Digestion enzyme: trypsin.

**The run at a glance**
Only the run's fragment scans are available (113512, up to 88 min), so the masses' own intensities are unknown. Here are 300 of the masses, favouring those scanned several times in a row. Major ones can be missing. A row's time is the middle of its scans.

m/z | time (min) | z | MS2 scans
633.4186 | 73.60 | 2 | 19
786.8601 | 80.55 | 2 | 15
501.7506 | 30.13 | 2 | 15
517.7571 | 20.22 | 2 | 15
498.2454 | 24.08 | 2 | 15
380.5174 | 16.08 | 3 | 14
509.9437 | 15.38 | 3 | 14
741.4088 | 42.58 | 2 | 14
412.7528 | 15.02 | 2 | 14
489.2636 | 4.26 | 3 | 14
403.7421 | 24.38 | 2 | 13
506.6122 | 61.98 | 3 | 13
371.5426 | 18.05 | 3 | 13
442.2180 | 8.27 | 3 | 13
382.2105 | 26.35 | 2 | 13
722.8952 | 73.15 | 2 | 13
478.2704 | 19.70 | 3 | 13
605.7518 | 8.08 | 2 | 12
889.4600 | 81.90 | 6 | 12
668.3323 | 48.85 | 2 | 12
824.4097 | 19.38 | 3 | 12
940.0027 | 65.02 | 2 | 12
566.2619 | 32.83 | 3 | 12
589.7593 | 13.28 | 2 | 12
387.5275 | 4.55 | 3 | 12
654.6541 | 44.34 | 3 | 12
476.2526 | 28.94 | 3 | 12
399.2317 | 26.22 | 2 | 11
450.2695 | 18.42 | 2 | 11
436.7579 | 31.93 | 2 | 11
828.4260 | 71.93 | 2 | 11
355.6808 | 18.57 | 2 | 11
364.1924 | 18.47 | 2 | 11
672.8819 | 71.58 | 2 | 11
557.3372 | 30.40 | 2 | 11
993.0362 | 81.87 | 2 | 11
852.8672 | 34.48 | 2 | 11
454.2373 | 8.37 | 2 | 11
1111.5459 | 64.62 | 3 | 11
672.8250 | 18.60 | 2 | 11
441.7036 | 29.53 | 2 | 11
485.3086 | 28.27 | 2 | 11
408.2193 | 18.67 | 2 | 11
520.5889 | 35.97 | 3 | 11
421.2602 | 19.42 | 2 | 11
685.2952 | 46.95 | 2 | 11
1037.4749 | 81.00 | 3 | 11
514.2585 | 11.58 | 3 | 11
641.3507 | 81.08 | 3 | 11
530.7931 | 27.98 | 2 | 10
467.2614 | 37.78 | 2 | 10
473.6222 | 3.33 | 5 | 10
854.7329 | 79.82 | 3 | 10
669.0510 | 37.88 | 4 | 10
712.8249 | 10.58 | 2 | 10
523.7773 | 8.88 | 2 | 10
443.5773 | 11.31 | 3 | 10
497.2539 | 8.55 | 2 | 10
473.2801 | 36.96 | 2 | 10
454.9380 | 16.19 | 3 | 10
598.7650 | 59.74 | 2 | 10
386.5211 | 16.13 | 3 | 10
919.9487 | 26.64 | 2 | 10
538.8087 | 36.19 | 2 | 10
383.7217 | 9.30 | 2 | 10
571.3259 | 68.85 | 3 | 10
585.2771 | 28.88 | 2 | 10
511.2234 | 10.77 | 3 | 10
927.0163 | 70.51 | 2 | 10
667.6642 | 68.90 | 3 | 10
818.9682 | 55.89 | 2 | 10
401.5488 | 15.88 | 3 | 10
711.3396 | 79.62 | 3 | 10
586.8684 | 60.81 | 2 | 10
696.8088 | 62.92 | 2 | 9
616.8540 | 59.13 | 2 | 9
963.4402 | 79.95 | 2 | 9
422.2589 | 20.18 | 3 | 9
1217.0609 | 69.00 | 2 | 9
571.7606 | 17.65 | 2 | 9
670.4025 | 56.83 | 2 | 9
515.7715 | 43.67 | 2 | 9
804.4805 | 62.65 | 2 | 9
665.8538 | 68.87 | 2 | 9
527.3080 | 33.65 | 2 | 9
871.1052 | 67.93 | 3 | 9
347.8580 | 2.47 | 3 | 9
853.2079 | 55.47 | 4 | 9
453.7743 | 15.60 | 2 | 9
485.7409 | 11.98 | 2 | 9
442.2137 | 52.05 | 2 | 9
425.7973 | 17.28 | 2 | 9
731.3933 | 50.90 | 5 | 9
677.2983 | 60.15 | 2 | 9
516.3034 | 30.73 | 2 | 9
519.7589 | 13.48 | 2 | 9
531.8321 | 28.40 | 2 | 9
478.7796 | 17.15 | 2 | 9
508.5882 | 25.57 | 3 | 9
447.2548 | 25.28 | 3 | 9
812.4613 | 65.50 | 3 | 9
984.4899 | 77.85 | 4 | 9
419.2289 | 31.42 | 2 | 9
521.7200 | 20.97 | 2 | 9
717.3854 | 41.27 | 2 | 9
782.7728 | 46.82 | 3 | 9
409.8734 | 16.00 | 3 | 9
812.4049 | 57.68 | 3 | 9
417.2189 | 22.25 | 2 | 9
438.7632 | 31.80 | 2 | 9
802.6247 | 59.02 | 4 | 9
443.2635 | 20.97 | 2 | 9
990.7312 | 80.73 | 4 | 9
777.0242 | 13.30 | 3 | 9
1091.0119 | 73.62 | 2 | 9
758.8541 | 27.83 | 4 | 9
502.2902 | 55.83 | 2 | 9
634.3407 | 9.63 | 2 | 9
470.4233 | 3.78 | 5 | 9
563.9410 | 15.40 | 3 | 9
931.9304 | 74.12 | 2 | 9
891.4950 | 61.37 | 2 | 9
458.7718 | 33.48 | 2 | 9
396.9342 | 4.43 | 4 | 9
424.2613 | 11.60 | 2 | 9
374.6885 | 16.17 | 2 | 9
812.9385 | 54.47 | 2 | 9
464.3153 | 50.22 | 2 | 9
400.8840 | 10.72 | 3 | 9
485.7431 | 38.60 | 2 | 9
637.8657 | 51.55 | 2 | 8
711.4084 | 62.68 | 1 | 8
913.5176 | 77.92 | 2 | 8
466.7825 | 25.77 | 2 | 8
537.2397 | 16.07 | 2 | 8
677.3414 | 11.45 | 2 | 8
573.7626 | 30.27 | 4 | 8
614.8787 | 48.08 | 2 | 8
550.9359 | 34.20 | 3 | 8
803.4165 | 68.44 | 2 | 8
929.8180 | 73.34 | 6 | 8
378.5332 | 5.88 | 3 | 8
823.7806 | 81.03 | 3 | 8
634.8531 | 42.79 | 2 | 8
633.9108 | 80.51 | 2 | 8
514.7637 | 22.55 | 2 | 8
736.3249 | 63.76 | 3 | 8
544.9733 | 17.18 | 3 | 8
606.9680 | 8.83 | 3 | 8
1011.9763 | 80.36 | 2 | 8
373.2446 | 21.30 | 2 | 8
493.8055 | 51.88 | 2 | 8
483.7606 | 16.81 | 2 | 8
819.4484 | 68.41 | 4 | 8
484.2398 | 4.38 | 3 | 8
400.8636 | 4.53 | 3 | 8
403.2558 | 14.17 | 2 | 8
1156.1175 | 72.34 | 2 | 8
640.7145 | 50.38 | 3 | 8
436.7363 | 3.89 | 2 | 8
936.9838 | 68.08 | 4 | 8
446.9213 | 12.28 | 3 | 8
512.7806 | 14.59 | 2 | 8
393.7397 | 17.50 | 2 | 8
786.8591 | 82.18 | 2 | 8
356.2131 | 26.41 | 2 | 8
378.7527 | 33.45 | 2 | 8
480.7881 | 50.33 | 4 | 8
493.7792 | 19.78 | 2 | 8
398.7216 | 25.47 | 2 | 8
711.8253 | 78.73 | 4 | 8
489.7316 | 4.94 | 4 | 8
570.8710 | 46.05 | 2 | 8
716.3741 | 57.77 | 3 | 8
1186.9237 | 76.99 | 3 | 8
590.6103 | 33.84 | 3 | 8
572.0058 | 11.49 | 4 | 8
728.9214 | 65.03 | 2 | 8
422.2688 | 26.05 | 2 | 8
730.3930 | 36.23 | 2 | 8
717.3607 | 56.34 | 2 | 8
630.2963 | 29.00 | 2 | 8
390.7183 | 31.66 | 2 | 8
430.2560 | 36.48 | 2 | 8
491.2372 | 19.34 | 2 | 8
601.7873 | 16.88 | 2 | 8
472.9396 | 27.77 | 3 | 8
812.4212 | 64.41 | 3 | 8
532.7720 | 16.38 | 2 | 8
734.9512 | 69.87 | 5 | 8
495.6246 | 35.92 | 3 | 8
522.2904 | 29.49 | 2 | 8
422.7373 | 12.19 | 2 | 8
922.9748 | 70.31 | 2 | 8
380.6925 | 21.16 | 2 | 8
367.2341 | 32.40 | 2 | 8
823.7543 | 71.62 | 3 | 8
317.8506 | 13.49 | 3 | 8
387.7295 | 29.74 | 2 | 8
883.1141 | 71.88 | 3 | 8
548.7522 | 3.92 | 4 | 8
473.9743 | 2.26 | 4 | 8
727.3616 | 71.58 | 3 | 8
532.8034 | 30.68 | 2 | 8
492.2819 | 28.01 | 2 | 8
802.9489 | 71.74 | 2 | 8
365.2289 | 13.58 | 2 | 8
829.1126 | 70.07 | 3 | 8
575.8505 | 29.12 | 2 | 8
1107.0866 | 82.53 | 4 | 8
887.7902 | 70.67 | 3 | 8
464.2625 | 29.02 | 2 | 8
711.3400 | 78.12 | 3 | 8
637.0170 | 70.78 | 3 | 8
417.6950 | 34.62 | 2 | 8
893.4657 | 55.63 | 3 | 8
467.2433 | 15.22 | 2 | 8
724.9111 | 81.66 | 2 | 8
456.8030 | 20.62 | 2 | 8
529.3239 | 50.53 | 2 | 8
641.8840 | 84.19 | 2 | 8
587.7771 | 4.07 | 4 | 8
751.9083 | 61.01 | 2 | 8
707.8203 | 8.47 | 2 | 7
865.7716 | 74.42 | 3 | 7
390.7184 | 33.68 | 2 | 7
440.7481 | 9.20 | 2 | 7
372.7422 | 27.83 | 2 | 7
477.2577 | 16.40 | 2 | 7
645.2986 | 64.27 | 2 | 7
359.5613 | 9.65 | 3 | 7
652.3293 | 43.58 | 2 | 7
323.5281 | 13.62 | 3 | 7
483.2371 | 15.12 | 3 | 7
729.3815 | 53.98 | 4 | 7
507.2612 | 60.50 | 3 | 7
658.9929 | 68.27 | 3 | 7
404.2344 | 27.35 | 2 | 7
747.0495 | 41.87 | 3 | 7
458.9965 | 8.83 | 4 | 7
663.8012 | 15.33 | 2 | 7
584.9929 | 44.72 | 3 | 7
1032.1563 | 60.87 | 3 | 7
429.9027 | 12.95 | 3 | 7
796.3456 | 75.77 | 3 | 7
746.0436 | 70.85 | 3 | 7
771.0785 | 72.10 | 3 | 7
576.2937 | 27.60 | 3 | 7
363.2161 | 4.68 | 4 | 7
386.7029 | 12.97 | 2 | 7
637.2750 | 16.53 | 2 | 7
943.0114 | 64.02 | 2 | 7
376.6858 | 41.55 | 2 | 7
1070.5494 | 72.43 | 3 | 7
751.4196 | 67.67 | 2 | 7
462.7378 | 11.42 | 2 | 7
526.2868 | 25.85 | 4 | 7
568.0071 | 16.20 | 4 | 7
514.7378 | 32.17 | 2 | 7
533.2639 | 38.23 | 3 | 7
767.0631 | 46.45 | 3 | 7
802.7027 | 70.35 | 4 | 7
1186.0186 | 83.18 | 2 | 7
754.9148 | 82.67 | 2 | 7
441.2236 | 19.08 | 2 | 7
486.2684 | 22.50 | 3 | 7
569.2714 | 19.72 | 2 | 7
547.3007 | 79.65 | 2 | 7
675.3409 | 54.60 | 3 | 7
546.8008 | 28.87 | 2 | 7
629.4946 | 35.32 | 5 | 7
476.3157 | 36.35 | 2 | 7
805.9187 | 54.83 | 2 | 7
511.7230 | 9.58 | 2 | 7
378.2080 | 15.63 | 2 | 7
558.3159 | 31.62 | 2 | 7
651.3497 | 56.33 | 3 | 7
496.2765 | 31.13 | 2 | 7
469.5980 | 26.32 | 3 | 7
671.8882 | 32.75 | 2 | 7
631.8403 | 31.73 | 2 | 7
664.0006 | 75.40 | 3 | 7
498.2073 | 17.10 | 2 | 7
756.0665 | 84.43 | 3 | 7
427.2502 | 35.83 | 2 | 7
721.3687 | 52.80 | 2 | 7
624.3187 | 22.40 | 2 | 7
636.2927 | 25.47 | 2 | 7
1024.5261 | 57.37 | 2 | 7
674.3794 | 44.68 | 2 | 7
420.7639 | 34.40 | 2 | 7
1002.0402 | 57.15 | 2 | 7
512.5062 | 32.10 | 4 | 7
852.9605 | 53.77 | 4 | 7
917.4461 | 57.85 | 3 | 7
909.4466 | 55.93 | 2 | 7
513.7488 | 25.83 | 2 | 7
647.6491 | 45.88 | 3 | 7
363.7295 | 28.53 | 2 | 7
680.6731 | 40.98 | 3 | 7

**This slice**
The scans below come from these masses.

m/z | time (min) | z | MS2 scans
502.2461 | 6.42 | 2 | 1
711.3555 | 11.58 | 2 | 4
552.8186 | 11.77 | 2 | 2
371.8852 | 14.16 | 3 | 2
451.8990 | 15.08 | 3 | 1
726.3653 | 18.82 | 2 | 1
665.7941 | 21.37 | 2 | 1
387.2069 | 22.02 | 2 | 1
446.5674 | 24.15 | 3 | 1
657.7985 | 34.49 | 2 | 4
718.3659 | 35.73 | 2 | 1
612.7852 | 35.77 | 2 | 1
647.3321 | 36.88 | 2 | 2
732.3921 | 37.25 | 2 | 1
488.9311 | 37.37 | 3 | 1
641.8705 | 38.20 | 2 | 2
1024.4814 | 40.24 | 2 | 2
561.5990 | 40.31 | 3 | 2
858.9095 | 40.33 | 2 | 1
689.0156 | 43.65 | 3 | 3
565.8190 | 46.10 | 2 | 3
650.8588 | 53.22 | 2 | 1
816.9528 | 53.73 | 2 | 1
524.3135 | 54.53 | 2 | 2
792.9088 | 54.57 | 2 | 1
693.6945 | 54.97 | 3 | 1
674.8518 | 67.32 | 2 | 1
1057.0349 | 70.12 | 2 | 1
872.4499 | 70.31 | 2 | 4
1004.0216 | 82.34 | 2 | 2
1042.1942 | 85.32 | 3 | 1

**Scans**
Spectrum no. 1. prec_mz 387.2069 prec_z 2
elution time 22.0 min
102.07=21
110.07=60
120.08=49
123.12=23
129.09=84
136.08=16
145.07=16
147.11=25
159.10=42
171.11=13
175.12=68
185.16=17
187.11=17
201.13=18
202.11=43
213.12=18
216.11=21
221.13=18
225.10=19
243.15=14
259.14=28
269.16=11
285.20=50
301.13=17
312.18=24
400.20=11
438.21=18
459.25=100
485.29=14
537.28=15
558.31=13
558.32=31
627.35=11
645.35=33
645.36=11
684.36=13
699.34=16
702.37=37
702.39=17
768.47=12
Labelled peaks:
175.12: y1 +R
312.18: y2 +H
459.25: y3 +F
558.32: y4 +V
645.35: y5 +S
702.37: y6 +G
684.36: y6-H2O
110.07: H immonium
120.08: F immonium
ID: AGSVFHR
Chance of being right: 99%

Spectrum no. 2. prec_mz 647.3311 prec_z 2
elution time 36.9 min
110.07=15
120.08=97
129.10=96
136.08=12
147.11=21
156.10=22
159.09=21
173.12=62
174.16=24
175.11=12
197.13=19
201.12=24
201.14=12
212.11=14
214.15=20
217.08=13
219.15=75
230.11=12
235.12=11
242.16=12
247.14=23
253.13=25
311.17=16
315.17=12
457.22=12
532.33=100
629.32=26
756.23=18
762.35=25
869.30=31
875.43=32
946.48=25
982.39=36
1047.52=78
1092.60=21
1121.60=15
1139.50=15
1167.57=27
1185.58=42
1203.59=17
Labelled peaks:
147.11: y1 +K
762.35: y6
875.43: y7 +L
946.48: y8 +A
1047.52: y9 +T
247.14: b2 +FV
629.32: b6-H2O
219.15: a2
120.08: F immonium
ID: FVTALDEELEK
Chance of being right: 99%

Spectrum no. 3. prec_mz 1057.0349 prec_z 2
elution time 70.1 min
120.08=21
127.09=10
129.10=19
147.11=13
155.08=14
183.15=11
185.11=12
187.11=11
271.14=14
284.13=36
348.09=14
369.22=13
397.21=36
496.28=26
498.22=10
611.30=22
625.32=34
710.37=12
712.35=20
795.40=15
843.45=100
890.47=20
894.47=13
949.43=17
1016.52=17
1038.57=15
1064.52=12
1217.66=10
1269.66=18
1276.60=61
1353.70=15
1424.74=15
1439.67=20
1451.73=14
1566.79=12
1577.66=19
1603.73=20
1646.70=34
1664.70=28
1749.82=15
Labelled peaks:
890.47: y7
1217.66: y10 +DLV
1451.73: y12 +SF
1566.79: y13 +D
120.08: F immonium
ID: AVFSAADSFDLVYVENPIR
Chance of being right: 60%
Runners-up: something unlisted, 40%

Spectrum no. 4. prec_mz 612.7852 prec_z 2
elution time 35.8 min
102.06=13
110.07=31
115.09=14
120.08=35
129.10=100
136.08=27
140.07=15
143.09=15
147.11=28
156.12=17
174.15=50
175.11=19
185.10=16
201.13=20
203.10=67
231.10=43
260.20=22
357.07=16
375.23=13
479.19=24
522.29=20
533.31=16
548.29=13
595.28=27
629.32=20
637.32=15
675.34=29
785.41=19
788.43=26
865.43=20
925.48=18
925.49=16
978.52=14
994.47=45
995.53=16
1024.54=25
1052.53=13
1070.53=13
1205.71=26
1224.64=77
Labelled peaks:
147.11: y1 +K
260.20: y2 +L
375.23: y3 +D
522.29: y4 +F
637.32: y5 +D
865.43: y7 +DL
994.47: y8 +E
231.10: b2 +TE
203.10: a2
102.06: E immonium
120.08: F immonium
ID: TEEDLDFDLK
Chance of being right: 99%

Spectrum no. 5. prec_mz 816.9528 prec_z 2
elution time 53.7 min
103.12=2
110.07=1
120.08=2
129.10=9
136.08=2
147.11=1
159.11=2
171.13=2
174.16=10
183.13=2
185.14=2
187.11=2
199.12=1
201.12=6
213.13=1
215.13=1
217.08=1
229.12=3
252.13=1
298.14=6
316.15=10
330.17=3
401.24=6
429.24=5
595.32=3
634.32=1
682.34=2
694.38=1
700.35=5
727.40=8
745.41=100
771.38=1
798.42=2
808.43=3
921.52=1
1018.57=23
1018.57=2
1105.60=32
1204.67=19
Labelled peaks:
595.32: y5
694.38: y6 +V
808.43: y7 +N
921.52: y8 +I
1018.57: y9 +P
1105.60: y10 +S
1204.67: y11 +V
201.12: b2 +VT
316.15: b3 +D
429.24: b4 +I
298.14: b3-H2O
401.24: a4
330.17: TDI internal
120.08: F immonium
ID: VTDIVSPINVATTFR
Chance of being right: 99%

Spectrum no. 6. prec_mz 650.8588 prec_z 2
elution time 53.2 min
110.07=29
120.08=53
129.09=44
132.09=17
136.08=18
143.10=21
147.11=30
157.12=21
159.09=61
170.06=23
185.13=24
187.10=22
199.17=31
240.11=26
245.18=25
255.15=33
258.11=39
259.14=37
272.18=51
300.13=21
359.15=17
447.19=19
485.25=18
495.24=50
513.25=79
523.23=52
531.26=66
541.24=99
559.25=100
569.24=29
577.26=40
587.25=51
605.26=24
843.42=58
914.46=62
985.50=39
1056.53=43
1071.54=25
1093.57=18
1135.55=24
Labelled peaks:
245.18: y2 +LL
843.42: b8
914.46: b9 +A
985.50: b10 +A
1056.53: b11 +A
ID: DKDTQALAAAALL
Chance of being right: 80%
Runners-up: something unlisted, 20%

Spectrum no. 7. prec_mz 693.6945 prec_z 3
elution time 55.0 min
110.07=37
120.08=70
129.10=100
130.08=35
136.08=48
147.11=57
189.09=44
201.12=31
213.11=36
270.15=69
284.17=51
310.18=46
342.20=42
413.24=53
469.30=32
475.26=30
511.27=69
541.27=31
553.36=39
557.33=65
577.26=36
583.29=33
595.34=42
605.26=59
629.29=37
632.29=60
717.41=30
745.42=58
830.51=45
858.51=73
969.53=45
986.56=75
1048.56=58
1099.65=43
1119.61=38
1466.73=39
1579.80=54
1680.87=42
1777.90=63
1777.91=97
Labelled peaks:
147.11: y1 +K
557.33: y5
1048.56: y9
1119.61: y10 +A
1466.73: y13 +TDM
1579.80: y14 +L
1680.87: y15 +T
1777.91: y16 +P
189.09: b2 +ST
129.10: y1-H2O
201.12: y2-NH3
595.34: b6-H2O
413.24: TIPT internal
120.08: F immonium
ID: STIPTLTDMATDFKPELAK
Chance of being right: 99%

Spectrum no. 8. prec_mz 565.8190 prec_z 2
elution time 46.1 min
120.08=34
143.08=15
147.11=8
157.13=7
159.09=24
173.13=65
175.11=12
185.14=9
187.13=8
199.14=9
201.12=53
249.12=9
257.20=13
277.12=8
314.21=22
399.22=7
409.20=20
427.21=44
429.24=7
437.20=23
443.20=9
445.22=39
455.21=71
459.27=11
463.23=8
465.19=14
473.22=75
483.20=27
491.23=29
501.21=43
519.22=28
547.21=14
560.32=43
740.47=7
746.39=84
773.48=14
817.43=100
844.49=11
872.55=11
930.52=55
Labelled peaks:
459.27: y4
560.32: y5 +T
746.39: y6 +W
817.43: y7 +A
930.52: y8 +L
201.12: b2 +SL
314.21: b3 +L
173.13: a2
473.22: AWTN internal
159.09: W immonium
ID: SLLAWTNVAR
Chance of being right: 99%

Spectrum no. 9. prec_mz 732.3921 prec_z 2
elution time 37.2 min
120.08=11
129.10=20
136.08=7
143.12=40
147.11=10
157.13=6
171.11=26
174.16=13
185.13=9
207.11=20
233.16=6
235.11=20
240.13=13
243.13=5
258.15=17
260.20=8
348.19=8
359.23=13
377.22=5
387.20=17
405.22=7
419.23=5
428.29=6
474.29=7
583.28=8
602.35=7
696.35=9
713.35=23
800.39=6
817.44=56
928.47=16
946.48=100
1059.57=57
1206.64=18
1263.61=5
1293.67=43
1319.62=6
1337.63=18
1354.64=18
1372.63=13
Labelled peaks:
147.11: y1 +K
260.20: y2 +L
474.29: y4 +DV
602.35: y5 +Q
817.44: y7 +SQ
946.48: y8 +E
1059.57: y9 +I
1206.64: y10 +F
1293.67: y11 +S
171.11: b2 +AV
258.15: b3 +S
405.22: b4 +F
129.10: y1-H2O
928.47: y8-H2O
240.13: b3-H2O
387.20: b4-H2O
143.12: a2
377.22: a4
207.11: SF-CO internal
235.11: SF internal
243.13: IE internal
348.19: SFI internal
120.08: F immonium
ID: AVSFIESQQDVLK
Chance of being right: 99%

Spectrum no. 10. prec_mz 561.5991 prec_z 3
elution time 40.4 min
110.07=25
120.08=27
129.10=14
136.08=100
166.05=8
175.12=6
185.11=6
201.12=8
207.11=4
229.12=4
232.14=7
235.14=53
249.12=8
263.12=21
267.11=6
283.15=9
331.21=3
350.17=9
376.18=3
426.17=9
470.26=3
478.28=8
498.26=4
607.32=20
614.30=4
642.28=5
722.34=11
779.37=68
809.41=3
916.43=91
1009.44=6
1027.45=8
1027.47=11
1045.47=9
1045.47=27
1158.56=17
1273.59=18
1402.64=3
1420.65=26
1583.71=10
Labelled peaks:
175.12: y1 +R
232.14: y2 +G
331.21: y3 +V
478.28: y4 +F
607.32: y5 +E
722.34: y6 +D
779.37: y7 +G
916.43: y8 +H
1045.47: y9 +E
1158.56: y10 +I
1273.59: y11 +D
1420.65: y12 +F
1583.71: y13 +Y
1027.45: y9-H2O
1402.64: y12-H2O
235.14: a2
201.12: DI-CO internal
229.12: DI internal
267.11: EH internal
376.18: FDI internal
426.17: YFD internal
110.07: H immonium
120.08: F immonium
136.08: Y immonium
ID: VYFDIEHGDEFVGR
Chance of being right: 99%

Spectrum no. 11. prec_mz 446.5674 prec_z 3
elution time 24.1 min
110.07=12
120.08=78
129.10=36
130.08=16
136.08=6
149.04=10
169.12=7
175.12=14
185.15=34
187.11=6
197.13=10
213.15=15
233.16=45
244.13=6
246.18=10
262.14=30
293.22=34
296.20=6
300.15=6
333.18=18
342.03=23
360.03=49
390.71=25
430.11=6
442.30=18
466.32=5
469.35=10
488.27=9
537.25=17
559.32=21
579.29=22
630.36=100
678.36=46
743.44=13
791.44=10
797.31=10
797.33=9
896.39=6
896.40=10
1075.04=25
Labelled peaks:
246.18: y2 +VK
442.30: y4 +PV
537.25: b5
797.33: b7 +ME
896.40: b8 +V
110.07: H immonium
ID: PSTHNMEVPVVK
Chance of being right: 70%
Runners-up: something unlisted, 30%

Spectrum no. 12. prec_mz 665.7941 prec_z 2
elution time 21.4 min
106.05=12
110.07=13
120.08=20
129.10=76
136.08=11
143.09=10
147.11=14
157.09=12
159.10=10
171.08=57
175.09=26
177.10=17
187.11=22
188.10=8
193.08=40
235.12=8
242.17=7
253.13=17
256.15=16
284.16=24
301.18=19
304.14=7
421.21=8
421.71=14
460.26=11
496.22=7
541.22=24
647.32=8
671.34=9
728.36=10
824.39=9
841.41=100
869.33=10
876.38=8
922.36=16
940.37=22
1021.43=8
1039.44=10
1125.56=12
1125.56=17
Labelled peaks:
106.05: y1 +S
193.08: y2 +S
304.14: b3 +GVM(ox)
869.33: b8
940.37: b9 +A
1039.44: b10 +V
922.36: b9-H2O
1021.43: b10-H2O
129.10: a2
136.08: Y immonium
ID: GVM(ox)GYTEDAVVSS
Chance of being right: 99%

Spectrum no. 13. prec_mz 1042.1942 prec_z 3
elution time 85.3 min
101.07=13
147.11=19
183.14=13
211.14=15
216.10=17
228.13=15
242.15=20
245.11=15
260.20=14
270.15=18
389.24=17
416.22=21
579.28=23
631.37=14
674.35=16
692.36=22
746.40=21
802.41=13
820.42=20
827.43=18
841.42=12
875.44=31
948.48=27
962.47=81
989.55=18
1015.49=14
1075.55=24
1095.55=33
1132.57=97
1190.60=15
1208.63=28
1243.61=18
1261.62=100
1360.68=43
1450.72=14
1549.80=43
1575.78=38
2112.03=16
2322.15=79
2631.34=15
Labelled peaks:
147.11: y1 +K
260.20: y2 +L
389.24: y3 +E
631.37: y5 +EI
746.40: y6 +D
875.44: y7 +E
962.47: y8 +S
1075.55: y9 +L
1132.57: y10 +G
1261.62: y11 +E
1360.68: y12 +V
1575.78: y14 +SQ
416.22: b4
579.28: b5 +Y
692.36: b6 +L
820.42: b7 +Q
948.48: b8 +Q
1095.55: b9 +F
1208.63: b10 +I
1450.72: b12 +QN
1549.80: b13 +V
1243.61: y11-H2O
270.15: b3-H2O
674.35: b6-H2O
802.41: b7-H2O
216.10: SQ internal
228.13: VQ internal
101.07: Q immonium
ID: TSVQYLQQFIQNVSQVEGLSEDEIELK
Chance of being right: 99%

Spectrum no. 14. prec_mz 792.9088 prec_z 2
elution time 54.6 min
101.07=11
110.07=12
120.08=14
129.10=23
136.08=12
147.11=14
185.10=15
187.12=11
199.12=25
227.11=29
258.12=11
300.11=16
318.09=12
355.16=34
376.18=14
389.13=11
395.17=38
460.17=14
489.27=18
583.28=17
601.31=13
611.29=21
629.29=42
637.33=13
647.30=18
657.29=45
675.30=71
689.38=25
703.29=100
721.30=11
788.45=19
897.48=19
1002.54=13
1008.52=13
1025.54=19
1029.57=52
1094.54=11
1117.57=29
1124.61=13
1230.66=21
Labelled peaks:
376.18: y3 +NDK
489.27: y4 +L
689.38: y6 +SI
788.45: y7 +V
1002.54: y9 +DV
1117.57: y10 +D
1230.66: y11 +L
355.16: b3 +PEQ
101.07: Q immonium
ID: PEQLDDVVSILNDK
Chance of being right: 99%

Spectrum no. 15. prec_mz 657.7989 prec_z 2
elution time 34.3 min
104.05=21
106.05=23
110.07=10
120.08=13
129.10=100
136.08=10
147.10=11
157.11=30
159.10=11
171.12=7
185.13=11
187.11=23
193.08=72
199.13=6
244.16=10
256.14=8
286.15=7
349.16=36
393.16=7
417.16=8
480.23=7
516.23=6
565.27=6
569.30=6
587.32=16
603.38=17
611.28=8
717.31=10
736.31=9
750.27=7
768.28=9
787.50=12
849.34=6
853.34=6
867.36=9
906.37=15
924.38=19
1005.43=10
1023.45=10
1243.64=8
Against scan 12, this peptide measures about 15.99 Da lighter. The peaks in common include scan 12's y1 and y2. Shifted by that mass: that scan's b8 to 853.34, b9 to 924.38, b10 to 1023.45.
Labelled peaks:
106.05: y1 +S
193.08: y2 +S
853.34: b8
924.38: b9 +A
1023.45: b10 +V
906.37: b9-H2O
1005.43: b10-H2O
129.10: a2
187.11: VS internal
417.16: TEDA internal
104.05: M immonium
136.08: Y immonium
ID: GVMGYTEDAVVSS
Chance of being right: 90%

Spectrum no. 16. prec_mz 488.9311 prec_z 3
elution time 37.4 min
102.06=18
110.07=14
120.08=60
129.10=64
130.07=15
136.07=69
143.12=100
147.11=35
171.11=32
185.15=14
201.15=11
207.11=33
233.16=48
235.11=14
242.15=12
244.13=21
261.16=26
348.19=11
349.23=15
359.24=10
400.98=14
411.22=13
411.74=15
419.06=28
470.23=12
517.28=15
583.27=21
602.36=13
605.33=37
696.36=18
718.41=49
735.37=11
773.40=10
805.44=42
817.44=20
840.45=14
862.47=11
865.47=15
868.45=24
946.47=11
Labelled peaks:
602.36: y5
817.44: y7 +SQ
946.47: y8 +E
171.11: b2 +AV
129.10: y1-H2O
143.12: a2
102.06: E immonium
120.08: F immonium
ID: AVSFIESQQDVLK isolated at M+1
Chance of being right: 75%
Runners-up: something unlisted, 25%

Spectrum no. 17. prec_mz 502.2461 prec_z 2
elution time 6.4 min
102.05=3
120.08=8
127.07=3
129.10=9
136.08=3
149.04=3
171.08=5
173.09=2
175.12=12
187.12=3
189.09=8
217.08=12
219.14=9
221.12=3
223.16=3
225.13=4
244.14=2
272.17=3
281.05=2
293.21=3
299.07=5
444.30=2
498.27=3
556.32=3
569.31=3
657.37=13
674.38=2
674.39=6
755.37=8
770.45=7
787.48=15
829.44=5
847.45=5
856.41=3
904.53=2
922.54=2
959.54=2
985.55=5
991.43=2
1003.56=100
Labelled peaks:
175.12: y1 +R
272.17: y2 +P
498.27: y4 +PE
569.31: y5 +A
755.37: y7 +GE
856.41: y8 +T
102.05: E immonium
120.08: F immonium
ID: FTGEAPEPR
Chance of being right: 90%

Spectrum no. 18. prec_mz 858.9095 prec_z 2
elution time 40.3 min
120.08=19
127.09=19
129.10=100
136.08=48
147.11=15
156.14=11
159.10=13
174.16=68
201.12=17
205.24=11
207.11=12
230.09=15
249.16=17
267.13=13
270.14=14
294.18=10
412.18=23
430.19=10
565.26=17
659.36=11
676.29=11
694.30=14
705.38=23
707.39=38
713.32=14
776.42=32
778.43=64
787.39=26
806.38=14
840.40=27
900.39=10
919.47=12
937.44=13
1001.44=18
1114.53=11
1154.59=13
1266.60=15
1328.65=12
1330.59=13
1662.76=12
Labelled peaks:
900.39: y7
1001.44: y8 +T
1114.53: y9 +L
1330.59: y11 +SE
937.44: y8-CH4SO
1266.60: y11-CH4SO
806.38: y14-H2O²⁺
270.14: b3-H2O
120.08: F immonium
ID: SLSVSELTTQM(ox)FDSR
Chance of being right: 90%

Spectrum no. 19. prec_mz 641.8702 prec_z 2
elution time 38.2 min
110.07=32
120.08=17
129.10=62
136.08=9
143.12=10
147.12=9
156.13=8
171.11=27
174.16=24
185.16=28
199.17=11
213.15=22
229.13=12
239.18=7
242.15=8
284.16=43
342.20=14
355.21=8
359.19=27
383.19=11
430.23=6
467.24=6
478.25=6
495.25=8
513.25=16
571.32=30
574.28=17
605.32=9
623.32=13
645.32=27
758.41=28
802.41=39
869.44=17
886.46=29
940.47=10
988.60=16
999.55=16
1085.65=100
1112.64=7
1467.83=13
Labelled peaks:
359.19: y3 +PDK
430.23: y4 +A
574.28: y6 +GS
645.32: y7 +A
758.41: y8 +L
886.46: y9 +Q
999.55: y10 +I
1112.64: y11 +L
171.11: b2 +VA
129.10: y1-H2O
869.44: y9-NH3
143.12: a2
242.15: LAG internal
ID: VALIQLAGSAPDK
Chance of being right: 99%

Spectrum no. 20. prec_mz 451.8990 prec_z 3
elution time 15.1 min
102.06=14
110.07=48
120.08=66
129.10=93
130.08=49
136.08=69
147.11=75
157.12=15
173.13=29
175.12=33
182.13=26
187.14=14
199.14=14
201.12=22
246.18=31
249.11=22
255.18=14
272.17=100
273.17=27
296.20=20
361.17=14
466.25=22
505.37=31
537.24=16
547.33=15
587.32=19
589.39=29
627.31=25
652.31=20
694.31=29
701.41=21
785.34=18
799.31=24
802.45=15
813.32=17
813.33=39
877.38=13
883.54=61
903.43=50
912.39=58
Labelled peaks:
147.11: y1 +K
246.18: y2 +V
466.25: y8²⁺
537.24: b5
813.32: b7 +M(ox)E
912.39: b8 +V
296.20: VPV internal
102.06: E immonium
110.07: H immonium
ID: PSTHNM(ox)EVPVVK
Chance of being right: 99%

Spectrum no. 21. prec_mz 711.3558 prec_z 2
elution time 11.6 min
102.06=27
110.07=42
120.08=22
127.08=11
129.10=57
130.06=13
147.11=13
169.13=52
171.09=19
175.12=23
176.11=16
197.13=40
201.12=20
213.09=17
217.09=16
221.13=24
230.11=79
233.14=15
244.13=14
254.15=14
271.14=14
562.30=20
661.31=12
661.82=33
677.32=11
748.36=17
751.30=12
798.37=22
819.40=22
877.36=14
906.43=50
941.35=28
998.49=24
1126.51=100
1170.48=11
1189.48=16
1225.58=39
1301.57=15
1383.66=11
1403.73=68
Labelled peaks:
175.12: y1 +R
562.30: y5
677.32: y6 +D
748.36: y7 +A
819.40: y8 +A
906.43: y9 +S
1126.51: y11 +GY
1225.58: y12 +V
661.82: y13²⁺ +P
197.13: b2 +VP
169.13: a2
230.11: SAA internal
254.15: PVG internal
ID: VPVGYSAADVSSNR
Chance of being right: 99%

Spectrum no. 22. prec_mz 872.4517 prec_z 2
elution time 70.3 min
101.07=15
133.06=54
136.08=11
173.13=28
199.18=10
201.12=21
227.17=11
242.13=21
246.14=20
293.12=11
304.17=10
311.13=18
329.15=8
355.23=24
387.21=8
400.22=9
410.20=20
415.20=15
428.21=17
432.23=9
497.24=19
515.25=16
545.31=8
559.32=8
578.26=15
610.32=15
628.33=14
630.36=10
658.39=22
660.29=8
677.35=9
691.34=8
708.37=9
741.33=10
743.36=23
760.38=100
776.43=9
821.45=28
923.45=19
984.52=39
Labelled peaks:
133.06: y1 +N
246.14: y2 +L
760.38: y8
923.45: y9 +Y
227.17: b2 +LL
355.23: b3 +Q
559.32: b5 +FG
658.39: b6 +V
821.45: b7 +Y
984.52: b8 +Y
199.18: a2
173.13: SL-CO internal
201.12: SL internal
304.17: FGV internal
329.15: PGSS internal
428.21: PGSSV internal
432.23: QFGV internal
515.25: PGSSVS internal
101.07: Q immonium
136.08: Y immonium
ID: LLQFGVYYPGSSVSLN
Chance of being right: 99%

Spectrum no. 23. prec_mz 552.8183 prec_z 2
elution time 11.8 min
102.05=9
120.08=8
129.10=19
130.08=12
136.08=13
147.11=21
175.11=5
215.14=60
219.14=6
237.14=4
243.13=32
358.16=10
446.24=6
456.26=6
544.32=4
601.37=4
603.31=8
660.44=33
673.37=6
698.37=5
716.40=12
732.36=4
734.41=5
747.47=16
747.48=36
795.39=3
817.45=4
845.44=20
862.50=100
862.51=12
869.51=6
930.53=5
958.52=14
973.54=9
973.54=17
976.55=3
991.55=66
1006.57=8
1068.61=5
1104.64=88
Labelled peaks:
147.11: y1 +K
747.48: y6
862.50: y7 +D
991.55: y8 +E
243.13: b2 +LE
358.16: b3 +D
845.44: b7
958.52: b8 +L
973.54: y8-H2O
215.14: a2
930.53: a8
1104.64: parent
102.05: E immonium
120.08: F immonium
ID: LEDIIFNLK
Chance of being right: 75%
Runners-up: something unlisted, 25%

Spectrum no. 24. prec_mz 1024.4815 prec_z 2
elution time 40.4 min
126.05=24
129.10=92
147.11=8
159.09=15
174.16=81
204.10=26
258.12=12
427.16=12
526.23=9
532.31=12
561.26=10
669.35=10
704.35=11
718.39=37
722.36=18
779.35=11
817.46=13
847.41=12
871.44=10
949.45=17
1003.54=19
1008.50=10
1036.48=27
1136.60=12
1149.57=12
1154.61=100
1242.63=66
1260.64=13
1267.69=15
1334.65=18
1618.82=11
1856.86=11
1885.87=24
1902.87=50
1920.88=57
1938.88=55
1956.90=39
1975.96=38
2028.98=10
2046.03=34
Labelled peaks:
779.35: y7
949.45: y9 +GL
1036.48: y10 +S
1149.57: y11 +L
1334.65: y13 +AN
129.10: y1-H2O
ID: VNQSGDLANLSGLDDSDLSK
Chance of being right: 85%
Runners-up: something unlisted, 15%

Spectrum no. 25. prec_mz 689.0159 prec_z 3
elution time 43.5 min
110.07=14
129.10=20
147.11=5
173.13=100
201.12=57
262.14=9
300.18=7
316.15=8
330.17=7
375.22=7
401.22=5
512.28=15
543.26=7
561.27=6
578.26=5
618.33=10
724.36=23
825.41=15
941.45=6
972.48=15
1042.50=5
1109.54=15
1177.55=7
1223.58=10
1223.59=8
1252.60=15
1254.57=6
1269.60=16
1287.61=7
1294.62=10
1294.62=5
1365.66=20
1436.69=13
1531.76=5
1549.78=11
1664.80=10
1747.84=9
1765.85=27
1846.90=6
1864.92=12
Labelled peaks:
147.11: y1 +K
262.14: y2 +D
375.22: y3 +L
512.28: y4 +H
724.36: y6 +PD
825.41: y7 +T
972.48: y8 +F
1109.54: y9 +H
1223.58: y10 +N
1294.62: y11 +A
1365.66: y12 +A
1436.69: y13 +A
1549.78: y14 +L
1664.80: y15 +D
1765.85: y16 +T
1864.92: y17 +V
201.12: b2 +SL
129.10: y1-H2O
1531.76: y14-H2O
1747.84: y16-H2O
1846.90: y17-H2O
173.13: a2
316.15: VTD internal
330.17: TDL internal
578.26: PDHLD internal
110.07: H immonium
ID: SLVTDLAAANHFTPDHLDK
Chance of being right: 99%

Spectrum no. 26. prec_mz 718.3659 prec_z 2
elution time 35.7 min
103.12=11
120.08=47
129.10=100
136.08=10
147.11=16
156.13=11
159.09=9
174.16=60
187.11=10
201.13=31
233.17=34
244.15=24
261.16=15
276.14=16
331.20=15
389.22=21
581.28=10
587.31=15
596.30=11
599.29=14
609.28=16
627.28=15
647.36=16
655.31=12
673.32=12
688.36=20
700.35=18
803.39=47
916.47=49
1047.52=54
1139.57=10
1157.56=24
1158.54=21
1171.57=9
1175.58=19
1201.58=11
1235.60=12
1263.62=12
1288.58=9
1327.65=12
Labelled peaks:
331.20: y3 +SPK
688.36: y6 +TQQ
803.39: y7 +D
916.47: y8 +L
1047.52: y9 +M
1175.58: y10 +Q
261.16: b2 +LF
389.22: b3 +Q
129.10: y1-H2O
1157.56: y10-H2O
1158.54: y10-NH3
233.17: a2
120.08: F immonium
ID: LFQMLDTQQSPK
Chance of being right: 99%

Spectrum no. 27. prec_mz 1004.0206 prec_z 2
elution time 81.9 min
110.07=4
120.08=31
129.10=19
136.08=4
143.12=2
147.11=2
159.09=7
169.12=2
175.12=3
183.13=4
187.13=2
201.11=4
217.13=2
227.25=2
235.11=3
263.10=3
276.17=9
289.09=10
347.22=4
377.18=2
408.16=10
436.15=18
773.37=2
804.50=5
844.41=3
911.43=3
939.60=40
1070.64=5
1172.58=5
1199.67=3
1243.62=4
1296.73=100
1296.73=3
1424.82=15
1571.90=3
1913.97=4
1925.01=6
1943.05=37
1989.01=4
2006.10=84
Labelled peaks:
175.12: y1 +R
1070.64: y9
1199.67: y10 +E
1296.73: y11 +P
1424.82: y12 +K
1571.90: y13 +F
289.09: b2 +(ac)-MD
436.15: b3 +F
408.16: a3
235.11: DF-CO internal
263.10: DF internal
276.17: FK internal
120.08: F immonium
ID: (ac)-MDFFKPETVLNLQNIR
Chance of being right: 90%

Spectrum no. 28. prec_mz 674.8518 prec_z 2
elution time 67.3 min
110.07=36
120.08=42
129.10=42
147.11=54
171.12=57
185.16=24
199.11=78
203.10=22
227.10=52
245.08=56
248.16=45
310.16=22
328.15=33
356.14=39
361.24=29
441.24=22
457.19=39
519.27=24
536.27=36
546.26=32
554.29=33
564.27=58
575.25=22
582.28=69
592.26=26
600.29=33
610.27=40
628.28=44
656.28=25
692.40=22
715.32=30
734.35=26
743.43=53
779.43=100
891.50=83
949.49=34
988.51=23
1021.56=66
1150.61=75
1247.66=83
Labelled peaks:
147.11: y1 +K
248.16: y2 +T
361.24: y3 +L
692.40: y6 +SMI
779.43: y7 +S
1021.56: y9 +EI
1150.61: y10 +E
1247.66: y11 +P
328.15: b3 +TPE
457.19: b4 +E
129.10: y1-H2O
171.12: a2
356.14: PEE internal
ID: TPEEISSMILTK
Chance of being right: 99%

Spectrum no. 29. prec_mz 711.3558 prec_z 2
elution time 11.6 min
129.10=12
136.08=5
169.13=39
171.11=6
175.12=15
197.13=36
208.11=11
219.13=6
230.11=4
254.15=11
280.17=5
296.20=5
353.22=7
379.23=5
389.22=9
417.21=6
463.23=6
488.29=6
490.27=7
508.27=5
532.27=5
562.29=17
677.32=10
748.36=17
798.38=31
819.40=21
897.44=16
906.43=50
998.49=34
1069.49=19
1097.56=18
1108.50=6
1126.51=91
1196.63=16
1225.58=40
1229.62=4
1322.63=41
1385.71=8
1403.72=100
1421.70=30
Same precursor as scan 21 and at about the same time. The peaks in common include scan 21's y1, y5, y6, y7, y8, y9, y11 and y12.
Labelled peaks:
175.12: y1 +R
463.23: y4 +SSN
562.29: y5 +V
677.32: y6 +D
748.36: y7 +A
819.40: y8 +A
906.43: y9 +S
1069.49: y10 +Y
1126.51: y11 +G
1225.58: y12 +V
1322.63: y13 +P
197.13: b2 +VP
296.20: b3 +V
353.22: b4 +G
1108.50: y11-H2O
169.13: a2
1421.70: parent
230.11: SAA internal
254.15: PVG internal
417.21: PVGY internal
136.08: Y immonium
ID: VPVGYSAADVSSNR
Chance of being right: 99%

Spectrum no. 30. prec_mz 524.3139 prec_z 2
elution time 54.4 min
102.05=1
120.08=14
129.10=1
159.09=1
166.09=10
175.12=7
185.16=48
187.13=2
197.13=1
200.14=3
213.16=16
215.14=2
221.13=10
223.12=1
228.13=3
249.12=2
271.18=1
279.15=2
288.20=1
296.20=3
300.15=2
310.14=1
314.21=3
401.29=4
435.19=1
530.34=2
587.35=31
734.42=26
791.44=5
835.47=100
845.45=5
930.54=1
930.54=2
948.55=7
Labelled peaks:
175.12: y1 +R
288.20: y2 +L
401.29: y3 +L
587.35: y5 +GE
734.42: y6 +F
835.47: y7 +T
948.55: y8 +I
213.16: b2 +VI
314.21: b3 +T
271.18: y2-NH3
930.54: y8-H2O
296.20: b3-H2O
185.16: a2
197.13: IT-H2O internal
215.14: IT internal
221.13: TF-CO internal
249.12: TF internal
300.15: GEL internal
435.19: TFGE internal
102.05: E immonium
120.08: F immonium
ID: VITFGELLR
Chance of being right: 99%

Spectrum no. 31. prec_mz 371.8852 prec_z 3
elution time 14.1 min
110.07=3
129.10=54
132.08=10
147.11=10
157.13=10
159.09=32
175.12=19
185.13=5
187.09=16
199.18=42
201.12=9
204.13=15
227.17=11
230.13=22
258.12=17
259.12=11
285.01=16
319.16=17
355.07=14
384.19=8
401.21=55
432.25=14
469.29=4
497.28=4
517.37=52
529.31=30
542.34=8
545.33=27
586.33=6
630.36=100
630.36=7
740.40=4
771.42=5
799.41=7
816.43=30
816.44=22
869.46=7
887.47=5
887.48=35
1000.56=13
Labelled peaks:
175.12: y1 +R
401.21: y3 +PE
529.31: y4 +K
630.36: y5 +T
816.44: y6 +W
887.48: y7 +A
1000.56: y8 +L
384.19: y3-NH3
799.41: y6-NH3
869.46: y7-H2O
199.18: a2
157.13: LA-CO internal
185.13: LA internal
258.12: AW internal
159.09: W immonium
ID: LLAWTKPER
Chance of being right: 99%

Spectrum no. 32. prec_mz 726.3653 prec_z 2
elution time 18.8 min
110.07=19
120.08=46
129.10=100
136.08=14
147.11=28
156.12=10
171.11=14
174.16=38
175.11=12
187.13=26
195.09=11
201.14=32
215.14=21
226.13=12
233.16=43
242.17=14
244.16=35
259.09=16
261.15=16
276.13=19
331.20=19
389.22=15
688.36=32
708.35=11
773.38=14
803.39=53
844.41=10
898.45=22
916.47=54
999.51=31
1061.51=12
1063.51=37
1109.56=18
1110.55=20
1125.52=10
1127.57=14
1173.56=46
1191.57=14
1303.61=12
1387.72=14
Against scan 26, this peptide measures about 16.00 Da heavier. Shared peaks include that scan's b3, y3, y6, y7 and y8. Shifted by that mass: that scan's y9 to 1063.51, y10 to 1191.57.
Labelled peaks:
331.20: y3 +SPK
688.36: y6 +TQQ
803.39: y7 +D
916.47: y8 +L
1063.51: y9 +M(ox)
1191.57: y10 +Q
389.22: b3 +LFQ
999.51: y9-CH4SO
1127.57: y10-CH4SO
1173.56: y10-H2O
233.16: a2
120.08: F immonium
ID: LFQM(ox)LDTQQSPK
Chance of being right: 99%

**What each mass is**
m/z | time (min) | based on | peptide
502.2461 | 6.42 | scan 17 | FTGEAPEPR
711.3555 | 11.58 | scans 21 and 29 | VPVGYSAADVSSNR
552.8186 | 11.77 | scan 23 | LEDIIFNLK (uncertain)
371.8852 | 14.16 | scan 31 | LLAWTKPER
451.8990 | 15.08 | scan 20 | PSTHNM(ox)EVPVVK
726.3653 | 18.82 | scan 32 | LFQM(ox)LDTQQSPK
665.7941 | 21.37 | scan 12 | GVM(ox)GYTEDAVVSS
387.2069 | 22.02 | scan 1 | AGSVFHR
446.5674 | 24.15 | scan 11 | PSTHNMEVPVVK (uncertain)
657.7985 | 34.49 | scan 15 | GVMGYTEDAVVSS
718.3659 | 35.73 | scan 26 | LFQMLDTQQSPK
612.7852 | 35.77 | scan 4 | TEEDLDFDLK
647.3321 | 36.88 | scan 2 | FVTALDEELEK
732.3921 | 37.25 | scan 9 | AVSFIESQQDVLK
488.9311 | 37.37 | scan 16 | AVSFIESQQDVLK isolated at M+1 (uncertain)
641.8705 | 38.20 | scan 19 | VALIQLAGSAPDK
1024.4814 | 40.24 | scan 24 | VNQSGDLANLSGLDDSDLSK
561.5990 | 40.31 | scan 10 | VYFDIEHGDEFVGR
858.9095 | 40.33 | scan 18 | SLSVSELTTQM(ox)FDSR
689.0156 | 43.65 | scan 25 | SLVTDLAAANHFTPDHLDK
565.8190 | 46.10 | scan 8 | SLLAWTNVAR
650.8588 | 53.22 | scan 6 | DKDTQALAAAALL (uncertain)
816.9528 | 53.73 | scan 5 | VTDIVSPINVATTFR
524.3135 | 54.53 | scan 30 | VITFGELLR
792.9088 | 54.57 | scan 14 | PEQLDDVVSILNDK
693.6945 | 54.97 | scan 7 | STIPTLTDMATDFKPELAK
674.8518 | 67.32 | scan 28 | TPEEISSMILTK
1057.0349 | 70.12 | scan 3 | AVFSAADSFDLVYVENPIR (uncertain)
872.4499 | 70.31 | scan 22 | LLQFGVYYPGSSVSLN
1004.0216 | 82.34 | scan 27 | (ac)-MDFFKPETVLNLQNIR
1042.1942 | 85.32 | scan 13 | TSVQYLQQFIQNVSQVEGLSEDEIELK